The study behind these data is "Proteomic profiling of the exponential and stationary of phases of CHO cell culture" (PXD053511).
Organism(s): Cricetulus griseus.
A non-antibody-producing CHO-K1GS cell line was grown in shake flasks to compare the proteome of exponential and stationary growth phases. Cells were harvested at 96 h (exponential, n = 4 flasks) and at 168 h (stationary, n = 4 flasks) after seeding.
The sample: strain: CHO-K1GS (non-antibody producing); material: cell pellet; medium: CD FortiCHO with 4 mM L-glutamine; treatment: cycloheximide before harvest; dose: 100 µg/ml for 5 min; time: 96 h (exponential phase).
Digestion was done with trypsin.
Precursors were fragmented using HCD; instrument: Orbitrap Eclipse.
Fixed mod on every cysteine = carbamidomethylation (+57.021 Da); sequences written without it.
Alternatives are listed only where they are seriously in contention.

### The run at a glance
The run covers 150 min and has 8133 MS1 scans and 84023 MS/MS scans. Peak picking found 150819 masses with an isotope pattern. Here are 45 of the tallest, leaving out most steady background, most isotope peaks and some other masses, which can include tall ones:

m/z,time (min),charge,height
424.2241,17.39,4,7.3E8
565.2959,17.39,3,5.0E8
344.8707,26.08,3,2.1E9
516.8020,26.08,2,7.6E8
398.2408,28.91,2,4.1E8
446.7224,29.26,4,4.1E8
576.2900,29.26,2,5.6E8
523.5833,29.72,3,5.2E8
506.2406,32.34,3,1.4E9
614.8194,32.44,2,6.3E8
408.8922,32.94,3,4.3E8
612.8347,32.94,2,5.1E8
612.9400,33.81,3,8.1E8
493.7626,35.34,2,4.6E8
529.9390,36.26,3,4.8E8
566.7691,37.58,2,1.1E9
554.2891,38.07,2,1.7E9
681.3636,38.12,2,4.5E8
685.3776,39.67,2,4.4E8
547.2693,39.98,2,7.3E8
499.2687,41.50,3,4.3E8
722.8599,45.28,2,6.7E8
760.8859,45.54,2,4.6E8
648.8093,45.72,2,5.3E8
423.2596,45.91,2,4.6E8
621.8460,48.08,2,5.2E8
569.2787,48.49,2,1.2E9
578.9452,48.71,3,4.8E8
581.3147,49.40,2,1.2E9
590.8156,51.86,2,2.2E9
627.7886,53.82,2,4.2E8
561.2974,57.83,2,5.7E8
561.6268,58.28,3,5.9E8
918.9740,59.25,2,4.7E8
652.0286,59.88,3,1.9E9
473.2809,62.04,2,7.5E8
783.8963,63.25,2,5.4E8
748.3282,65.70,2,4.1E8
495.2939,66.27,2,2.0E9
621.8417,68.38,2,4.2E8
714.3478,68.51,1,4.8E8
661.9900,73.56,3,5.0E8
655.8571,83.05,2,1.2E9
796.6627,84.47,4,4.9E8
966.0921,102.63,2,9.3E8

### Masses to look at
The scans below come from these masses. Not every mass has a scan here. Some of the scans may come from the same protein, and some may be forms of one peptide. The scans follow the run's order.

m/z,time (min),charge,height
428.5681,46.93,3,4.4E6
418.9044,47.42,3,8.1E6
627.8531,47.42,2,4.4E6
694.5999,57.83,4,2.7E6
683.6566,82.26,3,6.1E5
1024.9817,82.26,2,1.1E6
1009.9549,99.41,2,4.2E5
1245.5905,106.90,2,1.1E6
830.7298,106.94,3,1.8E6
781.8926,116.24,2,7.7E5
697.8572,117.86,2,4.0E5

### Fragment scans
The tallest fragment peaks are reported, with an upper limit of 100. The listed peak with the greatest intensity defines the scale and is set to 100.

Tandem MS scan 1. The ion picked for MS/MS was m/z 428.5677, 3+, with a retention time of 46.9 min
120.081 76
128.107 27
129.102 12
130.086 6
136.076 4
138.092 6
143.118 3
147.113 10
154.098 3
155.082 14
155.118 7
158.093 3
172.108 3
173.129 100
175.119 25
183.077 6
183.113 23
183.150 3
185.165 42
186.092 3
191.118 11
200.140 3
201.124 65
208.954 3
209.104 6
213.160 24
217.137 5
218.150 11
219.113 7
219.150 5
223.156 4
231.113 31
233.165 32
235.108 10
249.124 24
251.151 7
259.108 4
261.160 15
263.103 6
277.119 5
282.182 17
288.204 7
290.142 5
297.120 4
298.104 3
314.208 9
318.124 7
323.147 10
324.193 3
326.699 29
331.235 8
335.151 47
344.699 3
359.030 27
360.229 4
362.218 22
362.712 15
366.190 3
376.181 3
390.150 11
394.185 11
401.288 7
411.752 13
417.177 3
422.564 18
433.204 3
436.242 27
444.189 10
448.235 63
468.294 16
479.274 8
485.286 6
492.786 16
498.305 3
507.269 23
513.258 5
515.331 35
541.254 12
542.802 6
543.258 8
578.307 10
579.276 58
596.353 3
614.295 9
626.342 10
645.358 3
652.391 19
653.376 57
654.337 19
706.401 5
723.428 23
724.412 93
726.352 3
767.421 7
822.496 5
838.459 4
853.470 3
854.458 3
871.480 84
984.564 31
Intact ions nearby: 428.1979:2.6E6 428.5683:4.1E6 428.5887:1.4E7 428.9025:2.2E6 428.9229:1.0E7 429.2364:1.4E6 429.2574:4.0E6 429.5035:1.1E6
Ion assignments: 175.119: y1 +R; 288.204: y2 +L; 401.288: y3 +I; 515.331: y4 +N; 652.391: y5 +H; 326.699: y5^2; 723.428: y6 +A; 362.218: y6^2; 822.496: y7 +V; 411.752: y7^2; 485.286: y8^2 +F; 542.802: y9^2 +D; 158.093: y1-NH3; 498.305: y4-NH3; 706.401: y6-NH3; 183.077: b2-NH3; 297.120: b3-H2O; 298.104: b3-NH3; 444.189: b4-H2O; 543.258: b5-H2O; 614.295: b6-H2O; 376.181: b7-H2O^2; 433.204: b8-H2O^2; 172.108: a2; 422.564: parent-H2O^3; 323.147: internal AHN; 120.081: F immonium
Assignment: QADFVAHNILR
Match confidence: 0.99

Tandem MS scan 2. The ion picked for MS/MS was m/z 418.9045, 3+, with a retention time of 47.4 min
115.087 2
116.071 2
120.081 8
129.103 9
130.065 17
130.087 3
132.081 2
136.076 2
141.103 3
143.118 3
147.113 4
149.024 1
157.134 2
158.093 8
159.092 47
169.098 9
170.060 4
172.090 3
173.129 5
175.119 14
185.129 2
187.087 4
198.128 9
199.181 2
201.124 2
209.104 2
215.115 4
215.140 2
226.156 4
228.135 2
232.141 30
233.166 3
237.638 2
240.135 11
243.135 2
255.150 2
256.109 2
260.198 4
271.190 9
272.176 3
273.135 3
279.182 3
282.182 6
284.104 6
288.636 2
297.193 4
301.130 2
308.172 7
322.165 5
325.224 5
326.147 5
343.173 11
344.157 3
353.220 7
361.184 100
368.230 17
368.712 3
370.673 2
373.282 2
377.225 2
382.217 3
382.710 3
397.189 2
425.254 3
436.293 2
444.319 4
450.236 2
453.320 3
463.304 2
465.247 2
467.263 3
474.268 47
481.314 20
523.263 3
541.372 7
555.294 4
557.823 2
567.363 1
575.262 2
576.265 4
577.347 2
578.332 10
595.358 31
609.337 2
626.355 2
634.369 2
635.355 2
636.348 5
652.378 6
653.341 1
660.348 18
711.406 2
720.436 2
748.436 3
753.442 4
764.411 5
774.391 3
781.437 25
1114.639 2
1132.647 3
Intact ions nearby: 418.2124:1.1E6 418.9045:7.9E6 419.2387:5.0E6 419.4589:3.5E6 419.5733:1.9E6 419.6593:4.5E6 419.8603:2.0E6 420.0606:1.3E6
Ion assignments: 175.119: y1 +R; 232.141: y2 +G; 361.184: y3 +E; 474.268: y4 +I; 237.638: y4^2; 660.348: y5 +W; 774.391: y6 +N; 226.156: b2 +KP; 297.193: b3 +A; 368.230: b4 +A; 481.314: b5 +I; 595.358: b6 +N; 781.437: b7 +W; 158.093: y1-NH3; 215.115: y2-NH3; 343.173: y3-H2O; 344.157: y3-NH3; 172.090: y3-H2O^2; 322.165: y5-NH3^2; 555.294: y10-NH3^2; 279.182: b3-H2O; 463.304: b5-H2O; 577.347: b6-H2O; 578.332: b6-NH3; 764.411: b7-NH3; 382.217: b7-H2O^2; 382.710: b7-NH3^2; 453.320: a5; 567.363: a6; 753.442: a7; 141.103: internal PA-CO; 157.134: internal AI-CO; 169.098: internal PA; 185.129: internal AI; 215.140: internal IE-CO; 228.135: internal IN; 240.135: internal PAA; 243.135: internal IE; 273.135: internal NW-CO; 301.130: internal NW; 353.220: internal PAAI; 467.263: internal PAAIN; 653.341: internal PAAINW; 159.092: W immonium
Assignment: KPAAINWIEGR
Match confidence: 0.99
Probably mixed in: VAHPIRPKPPSATSIPAILK [z=5] - 147.113: y1; 260.198: y2; 308.172: b3; 373.282: y3; 444.319: y4; 541.372: y5

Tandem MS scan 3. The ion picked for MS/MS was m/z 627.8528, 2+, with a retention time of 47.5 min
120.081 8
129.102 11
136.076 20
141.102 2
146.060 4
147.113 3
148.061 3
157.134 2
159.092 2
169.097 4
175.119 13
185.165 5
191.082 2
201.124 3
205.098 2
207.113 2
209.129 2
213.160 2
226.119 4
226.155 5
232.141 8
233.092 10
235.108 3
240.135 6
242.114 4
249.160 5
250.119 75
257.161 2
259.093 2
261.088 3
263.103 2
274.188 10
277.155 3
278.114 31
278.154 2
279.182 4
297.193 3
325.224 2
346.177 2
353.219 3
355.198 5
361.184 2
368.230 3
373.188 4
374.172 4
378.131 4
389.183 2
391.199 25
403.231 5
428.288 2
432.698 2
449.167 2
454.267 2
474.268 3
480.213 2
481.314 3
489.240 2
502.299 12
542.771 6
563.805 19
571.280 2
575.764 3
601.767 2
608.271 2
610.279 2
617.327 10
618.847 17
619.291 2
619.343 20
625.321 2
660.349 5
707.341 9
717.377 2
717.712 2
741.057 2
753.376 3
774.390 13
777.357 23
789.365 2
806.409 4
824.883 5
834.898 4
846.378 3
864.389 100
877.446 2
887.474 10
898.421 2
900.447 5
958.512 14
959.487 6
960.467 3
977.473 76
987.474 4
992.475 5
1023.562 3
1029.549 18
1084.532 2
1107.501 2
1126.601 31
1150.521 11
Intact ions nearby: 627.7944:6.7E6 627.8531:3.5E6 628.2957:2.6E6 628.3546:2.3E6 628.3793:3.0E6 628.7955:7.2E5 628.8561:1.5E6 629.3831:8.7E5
Same neutral mass as scan 2, at another charge and at about the same time. Shared peaks include that scan's b4, b5, y1, y2, y3, y4, y5 and y6.
Ion assignments: 175.119: y1 +R; 232.141: y2 +G; 361.184: y3 +E; 474.268: y4 +I; 660.349: y5 +W; 774.390: y6 +N; 887.474: y7 +I; 958.512: y8 +A; 1029.549: y9 +A; 1126.601: y10 +P; 563.805: y10^2; 226.155: b2 +KP; 297.193: b3 +A; 368.230: b4 +A; 481.314: b5 +I; 1023.562: b9; 209.129: b2-NH3; 279.182: b3-H2O; 618.847: parent-H2O^2; 619.343: parent-NH3^2; 240.135: internal PAA; 353.219: internal PAAI; 159.092: W immonium
Assignment: KPAAINWIEGR
Match confidence: 0.99
Probably mixed in: NYLSCDVEVR [z=2] - 274.188: y2; 278.114: b2; 391.199: b3; 403.231: y3; 502.299: y4; 617.327: y5; 777.357: y6; 864.389: y7; 977.473: y8

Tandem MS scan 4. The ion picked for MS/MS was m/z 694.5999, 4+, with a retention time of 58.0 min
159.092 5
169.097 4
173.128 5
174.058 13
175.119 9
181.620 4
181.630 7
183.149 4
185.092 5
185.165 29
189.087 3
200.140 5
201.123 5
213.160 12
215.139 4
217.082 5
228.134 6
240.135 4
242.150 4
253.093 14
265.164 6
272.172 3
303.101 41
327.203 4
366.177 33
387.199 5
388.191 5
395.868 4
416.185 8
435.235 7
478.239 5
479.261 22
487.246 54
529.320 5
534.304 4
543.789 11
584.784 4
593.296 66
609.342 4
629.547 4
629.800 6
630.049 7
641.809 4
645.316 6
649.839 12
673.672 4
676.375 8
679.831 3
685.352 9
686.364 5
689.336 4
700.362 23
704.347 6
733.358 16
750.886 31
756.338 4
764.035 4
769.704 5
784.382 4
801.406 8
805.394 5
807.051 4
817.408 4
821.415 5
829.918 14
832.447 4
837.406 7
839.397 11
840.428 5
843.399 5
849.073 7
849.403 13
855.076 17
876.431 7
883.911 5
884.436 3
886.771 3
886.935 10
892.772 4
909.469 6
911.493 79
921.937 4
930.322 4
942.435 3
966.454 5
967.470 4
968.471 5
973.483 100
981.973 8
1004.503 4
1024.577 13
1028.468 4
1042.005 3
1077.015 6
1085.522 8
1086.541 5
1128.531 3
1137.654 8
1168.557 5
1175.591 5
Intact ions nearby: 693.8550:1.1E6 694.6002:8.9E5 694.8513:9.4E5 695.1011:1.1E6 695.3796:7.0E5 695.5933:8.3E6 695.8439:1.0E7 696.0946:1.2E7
Ion assignments: 175.119: y1 +R; 272.172: y2 +P; 529.320: y4 +RT; 265.164: y4^2; 387.199: y6^2 +ED; 593.296: y10^2; 395.868: y10^3; 649.839: y11^2 +L; 700.362: y12^2 +T; 750.886: y13^2 +T; 801.406: y14^2 +T; 829.918: y15^2 +G; 886.935: y16^2 +N; 968.471: y17^2 +Y; 1042.005: y18^2 +F; 1085.522: y19^2 +S; 769.704: y20^3 +H; 855.076: y23^3 +NAA; 892.772: y24^3 +I; 213.160: b2 +VI; 327.203: b3 +N; 840.428: b8; 1168.557: y10-NH3; 584.784: y10-NH3^2; 821.415: y15-NH3^2; 1077.015: y19-NH3^2; 629.800: b12-NH3^2; 679.831: b13-H2O^2; 185.165: a2
Assignment: VINAAHSFYNGTTTLPISDEDRTPR
Match confidence: 0.99

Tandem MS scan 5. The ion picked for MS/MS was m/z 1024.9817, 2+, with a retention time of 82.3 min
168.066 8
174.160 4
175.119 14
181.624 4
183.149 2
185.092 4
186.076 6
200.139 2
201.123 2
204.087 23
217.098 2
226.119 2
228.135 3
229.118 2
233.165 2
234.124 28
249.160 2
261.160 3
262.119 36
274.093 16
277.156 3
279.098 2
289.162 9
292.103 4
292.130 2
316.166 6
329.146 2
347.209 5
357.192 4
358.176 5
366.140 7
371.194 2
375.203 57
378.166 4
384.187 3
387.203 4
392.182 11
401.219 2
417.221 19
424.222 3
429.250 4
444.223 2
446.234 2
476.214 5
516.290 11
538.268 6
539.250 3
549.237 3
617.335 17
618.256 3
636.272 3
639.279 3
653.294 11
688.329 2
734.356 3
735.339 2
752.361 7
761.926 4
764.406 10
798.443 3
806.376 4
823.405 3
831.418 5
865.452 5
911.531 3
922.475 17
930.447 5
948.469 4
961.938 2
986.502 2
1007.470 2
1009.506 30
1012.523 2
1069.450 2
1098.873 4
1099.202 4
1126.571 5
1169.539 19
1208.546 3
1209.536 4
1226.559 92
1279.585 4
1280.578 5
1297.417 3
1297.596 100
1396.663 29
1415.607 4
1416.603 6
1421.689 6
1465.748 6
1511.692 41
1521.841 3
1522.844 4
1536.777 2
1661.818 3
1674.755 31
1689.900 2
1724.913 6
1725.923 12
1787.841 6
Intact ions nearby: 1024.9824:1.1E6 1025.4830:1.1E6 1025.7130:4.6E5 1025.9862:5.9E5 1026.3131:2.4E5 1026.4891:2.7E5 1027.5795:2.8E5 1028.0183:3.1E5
Ion assignments: 175.119: y1 +R; 289.162: y2 +N; 417.221: y3 +Q; 516.290: y4 +V; 617.335: y5 +T; 764.406: y6 +F; 865.452: y7 +T; 922.475: y8 +G; 1009.506: y9 +S; 1169.539: y10 +C; 1226.559: y11 +G; 1297.596: y12 +A; 1396.663: y13 +V; 1511.692: y14 +D; 1674.755: y15 +Y; 1787.841: y16 +L; 262.119: b2 +NF; 375.203: b3 +L; 538.268: b4 +Y; 653.294: b5 +D; 752.361: b6 +V; 823.405: b7 +A; 1208.546: y11-H2O; 1209.536: y11-NH3; 1279.585: y12-H2O; 1280.578: y12-NH3; 357.192: b3-H2O; 358.176: b3-NH3; 636.272: b5-NH3; 734.356: b6-H2O; 735.339: b6-NH3; 806.376: b7-NH3; 1415.607: b13-NH3; 234.124: a2; 347.209: a3; 200.139: internal VQ-CO; 201.123: internal TV; 228.135: internal VQ; 233.165: internal FL-CO; 249.160: internal LY-CO; 261.160: internal FL; 277.156: internal LY; 279.098: internal YD; 378.166: internal YDV; 392.182: internal LYD; 424.222: internal FLY; 539.250: internal FLYD; 1416.603: b13-NH3+i
Assignment: NFLYDVAGCSGTFTVQNR
Match confidence: 0.99

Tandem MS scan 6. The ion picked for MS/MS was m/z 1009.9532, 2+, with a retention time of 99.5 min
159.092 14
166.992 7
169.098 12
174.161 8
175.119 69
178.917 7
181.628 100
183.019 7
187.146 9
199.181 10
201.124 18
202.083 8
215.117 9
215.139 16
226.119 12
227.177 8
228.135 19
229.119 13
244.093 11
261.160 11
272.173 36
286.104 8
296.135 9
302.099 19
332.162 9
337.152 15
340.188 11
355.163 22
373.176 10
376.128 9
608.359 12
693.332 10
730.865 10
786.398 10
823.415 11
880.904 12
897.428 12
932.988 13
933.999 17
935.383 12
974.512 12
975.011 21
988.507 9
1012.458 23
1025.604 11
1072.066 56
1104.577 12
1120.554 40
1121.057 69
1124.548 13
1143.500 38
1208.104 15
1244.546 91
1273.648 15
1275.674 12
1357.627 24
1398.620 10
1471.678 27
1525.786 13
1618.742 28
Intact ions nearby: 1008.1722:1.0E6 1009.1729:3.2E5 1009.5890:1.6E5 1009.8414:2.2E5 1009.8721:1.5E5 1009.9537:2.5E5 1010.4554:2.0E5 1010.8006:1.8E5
Ion assignments: 175.119: y1 +R; 897.428: y7; 1012.458: y8 +D; 1143.500: y9 +M; 1244.546: y10 +T; 1357.627: y11 +I; 1471.678: y12 +N; 1618.742: y13 +F; 302.099: b3 +EDG; 376.128: internal NTC
Assignment: EDGVFNITMDNTCSLFR
Match confidence: 0.99

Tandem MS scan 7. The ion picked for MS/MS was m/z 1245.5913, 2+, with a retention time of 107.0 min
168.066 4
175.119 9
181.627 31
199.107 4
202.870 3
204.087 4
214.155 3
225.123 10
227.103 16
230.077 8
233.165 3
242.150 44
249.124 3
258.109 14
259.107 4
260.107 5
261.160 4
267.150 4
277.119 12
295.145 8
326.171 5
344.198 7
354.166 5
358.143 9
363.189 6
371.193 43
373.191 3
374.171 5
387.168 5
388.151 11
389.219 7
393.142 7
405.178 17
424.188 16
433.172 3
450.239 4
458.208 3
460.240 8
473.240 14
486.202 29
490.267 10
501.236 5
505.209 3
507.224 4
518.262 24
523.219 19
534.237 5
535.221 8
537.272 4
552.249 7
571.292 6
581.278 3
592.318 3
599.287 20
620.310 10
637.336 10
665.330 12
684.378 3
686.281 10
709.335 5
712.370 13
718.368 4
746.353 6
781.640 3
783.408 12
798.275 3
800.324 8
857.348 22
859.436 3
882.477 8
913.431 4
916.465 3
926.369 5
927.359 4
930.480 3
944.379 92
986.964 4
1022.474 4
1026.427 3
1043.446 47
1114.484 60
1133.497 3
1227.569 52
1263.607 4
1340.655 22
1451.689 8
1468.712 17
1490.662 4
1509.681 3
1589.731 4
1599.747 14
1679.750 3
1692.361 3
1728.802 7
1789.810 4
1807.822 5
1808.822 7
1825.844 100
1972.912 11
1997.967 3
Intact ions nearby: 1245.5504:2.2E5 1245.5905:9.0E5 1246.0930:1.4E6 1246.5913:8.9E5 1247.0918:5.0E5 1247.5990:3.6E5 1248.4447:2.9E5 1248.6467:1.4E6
Ion assignments: 363.189: y3 +TDK; 523.219: y4 +C; 686.281: y5 +Y; 800.324: y6 +N; 857.348: y7 +G; 944.379: y8 +S; 1043.446: y9 +V; 1114.484: y10 +A; 1227.569: y11 +L; 1340.655: y12 +I; 1468.712: y13 +Q; 1599.747: y14 +M; 1728.802: y15 +E; 1825.844: y16 +P; 913.431: y16^2; 1972.912: y17 +F; 986.964: y17^2; 242.150: b2 +LQ; 371.193: b3 +E; 518.262: b4 +F; 665.330: b5 +F; 1022.474: b8 +PEM; 1263.607: b10 +QI; 505.209: y4-H2O; 926.369: y8-H2O; 927.359: y8-NH3; 1026.427: y9-NH3; 1451.689: y13-NH3; 1807.822: y16-H2O; 1808.822: y16-NH3; 225.123: b2-NH3; 354.166: b3-NH3; 501.236: b4-NH3; 1133.497: b9-NH3; 214.155: a2; 490.267: a4; 637.336: a5; 199.107: internal PE-CO; 227.103: internal PE; 249.124: internal EF-CO; 258.109: internal QE; 259.107: internal EF-H2O; 260.107: internal MQ; 267.150: internal FF-CO; 277.119: internal EF; 295.145: internal FF; 358.143: internal PEM; 373.191: internal MQI; 374.171: internal FPE; 387.168: internal QEF-H2O; 405.178: internal QEF; 424.188: internal EFF; 486.202: internal PEMQ; 552.249: internal QEFF; 599.287: internal PEMQI; 712.370: internal PEMQIL
Assignment: LQEFFPEMQILAVSGNYCTDK
Match confidence: 0.99

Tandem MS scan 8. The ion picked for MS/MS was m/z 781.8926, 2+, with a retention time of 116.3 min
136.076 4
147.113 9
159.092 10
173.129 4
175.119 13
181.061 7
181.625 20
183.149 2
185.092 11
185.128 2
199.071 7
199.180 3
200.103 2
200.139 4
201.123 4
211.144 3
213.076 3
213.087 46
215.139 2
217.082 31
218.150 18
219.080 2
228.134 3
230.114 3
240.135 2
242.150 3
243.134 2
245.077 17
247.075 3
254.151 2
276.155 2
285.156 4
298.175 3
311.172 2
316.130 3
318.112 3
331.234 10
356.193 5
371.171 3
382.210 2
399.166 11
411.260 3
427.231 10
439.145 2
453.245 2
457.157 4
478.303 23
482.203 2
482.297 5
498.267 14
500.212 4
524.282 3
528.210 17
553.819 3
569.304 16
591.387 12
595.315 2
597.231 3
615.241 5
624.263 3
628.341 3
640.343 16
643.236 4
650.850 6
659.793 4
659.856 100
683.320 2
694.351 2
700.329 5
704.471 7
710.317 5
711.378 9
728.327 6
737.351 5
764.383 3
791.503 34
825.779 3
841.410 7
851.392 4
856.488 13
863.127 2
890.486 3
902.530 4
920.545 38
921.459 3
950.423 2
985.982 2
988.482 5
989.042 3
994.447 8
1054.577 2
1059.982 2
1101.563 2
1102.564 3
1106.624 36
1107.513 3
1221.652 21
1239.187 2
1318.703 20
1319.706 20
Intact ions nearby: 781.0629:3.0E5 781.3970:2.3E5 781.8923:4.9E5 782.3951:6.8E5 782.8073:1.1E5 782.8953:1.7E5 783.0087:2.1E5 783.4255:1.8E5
Ion assignments: 147.113: y1 +K; 218.150: y2 +A; 331.234: y3 +L; 478.303: y4 +F; 591.387: y5 +I; 704.471: y6 +L; 791.503: y7 +S; 920.545: y8 +E; 1106.624: y9 +W; 553.819: y9^2; 1221.652: y10 +D; 1318.703: y11 +P; 659.856: y11^2; 245.077: b2 +DE; 457.157: b4 +PD; 643.236: b5 +W; 200.139: y2-H2O; 201.123: y2-NH3; 902.530: y8-H2O; 650.850: y11-H2O^2; 439.145: b4-H2O; 217.082: a2; 615.241: a5; 185.092: internal PD-CO; 185.128: internal LA; 213.087: internal PD; 316.130: internal WE; 399.166: internal PDW; 528.210: internal EPDW; 728.327: internal PDWESL; 159.092: W immonium; 1319.706: y11+i
Assignment: DEPDWESLIFLAK
Match confidence: 0.99

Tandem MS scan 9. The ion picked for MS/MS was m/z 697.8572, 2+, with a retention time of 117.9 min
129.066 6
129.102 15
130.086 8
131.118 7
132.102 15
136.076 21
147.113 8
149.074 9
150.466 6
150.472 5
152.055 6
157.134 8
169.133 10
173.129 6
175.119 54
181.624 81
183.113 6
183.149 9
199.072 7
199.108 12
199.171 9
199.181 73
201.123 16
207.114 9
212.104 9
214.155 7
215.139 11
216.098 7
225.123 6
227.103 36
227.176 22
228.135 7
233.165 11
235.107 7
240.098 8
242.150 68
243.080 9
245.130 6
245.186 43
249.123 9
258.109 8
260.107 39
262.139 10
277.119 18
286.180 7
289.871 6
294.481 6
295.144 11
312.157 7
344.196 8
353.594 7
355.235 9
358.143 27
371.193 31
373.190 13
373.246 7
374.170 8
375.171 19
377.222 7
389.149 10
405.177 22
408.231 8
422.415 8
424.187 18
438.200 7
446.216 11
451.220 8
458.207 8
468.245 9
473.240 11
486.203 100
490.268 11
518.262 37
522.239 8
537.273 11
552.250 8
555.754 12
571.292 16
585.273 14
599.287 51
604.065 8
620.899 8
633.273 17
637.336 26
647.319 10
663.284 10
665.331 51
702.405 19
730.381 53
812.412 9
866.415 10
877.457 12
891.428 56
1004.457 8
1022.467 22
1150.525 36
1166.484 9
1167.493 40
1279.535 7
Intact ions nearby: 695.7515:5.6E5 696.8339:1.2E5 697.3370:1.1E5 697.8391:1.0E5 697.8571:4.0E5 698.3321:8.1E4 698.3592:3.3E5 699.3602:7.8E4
Against scan 7, the neutral mass is about 1095.47 Da lighter. Shared peaks include scan 7's b2, b3, b4, b5 and b8. Shifted by that mass: that scan's y11 to 132.102 (y1 here), y12 to 245.186 (y2 here), y13 to 373.246 (y3 here), y16 to 730.381 (y6 here), y17 to 877.457 (y7 here).
Ion assignments: 132.102: y1 +L; 245.186: y2 +I; 373.246: y3 +Q; 730.381: y6 +PEM; 877.457: y7 +F; 242.150: b2 +LQ; 371.193: b3 +E; 518.262: b4 +F; 665.331: b5 +F; 891.428: b7 +PE; 1022.467: b8 +M; 1150.525: b9 +Q; 227.176: y2-H2O; 355.235: y3-H2O; 225.123: b2-NH3; 647.319: b5-H2O; 1004.457: b8-H2O; 214.155: a2; 490.268: a4; 637.336: a5; 358.143: internal PEM; 373.190: internal MQI; 374.170: internal FPE; 389.149: internal EMQ; 405.177: internal QEF; 424.187: internal EFF; 486.203: internal PEMQ; 552.250: internal QEFF; 599.287: internal PEMQI
Assignment: LQEFFPEMQIL
Match confidence: 0.99

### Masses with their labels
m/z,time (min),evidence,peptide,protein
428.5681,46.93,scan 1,QADFVAHNILR,Gmps
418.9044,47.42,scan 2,KPAAINWIEGR,HMGCR
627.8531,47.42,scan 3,KPAAINWIEGR,HMGCR
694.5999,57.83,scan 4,VINAAHSFYNGTTTLPISDEDRTPR,Gmps
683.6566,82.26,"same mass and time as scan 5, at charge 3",NFLYDVAGCSGTFTVQNR,Gmps
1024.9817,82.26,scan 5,NFLYDVAGCSGTFTVQNR,Gmps
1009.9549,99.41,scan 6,EDGVFNITMDNTCSLFR,Gmps
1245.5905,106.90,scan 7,LQEFFPEMQILAVSGNYCTDK,HMGCR
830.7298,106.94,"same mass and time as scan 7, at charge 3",LQEFFPEMQILAVSGNYCTDK,HMGCR
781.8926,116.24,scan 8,DEPDWESLIFLAK,Gmps
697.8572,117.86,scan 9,LQEFFPEMQIL,HMGCR

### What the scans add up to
- Scans 1, 4, 5, 6 and 8: 5 peptides of GMP synthase [glutamine-hydrolyzing] (Gmps, A0A9J7F5B8). These scans cover residues 165-181, 245-262, 336-360, 576-588 and 630-640 of its 733 residues.
- Scans 2, 3, 7 and 9: 3 peptides of 3-hydroxy-3-methylglutaryl-coenzyme A reductase (HMGCR, P00347). These scans cover residues 670-701 of its 887 residues.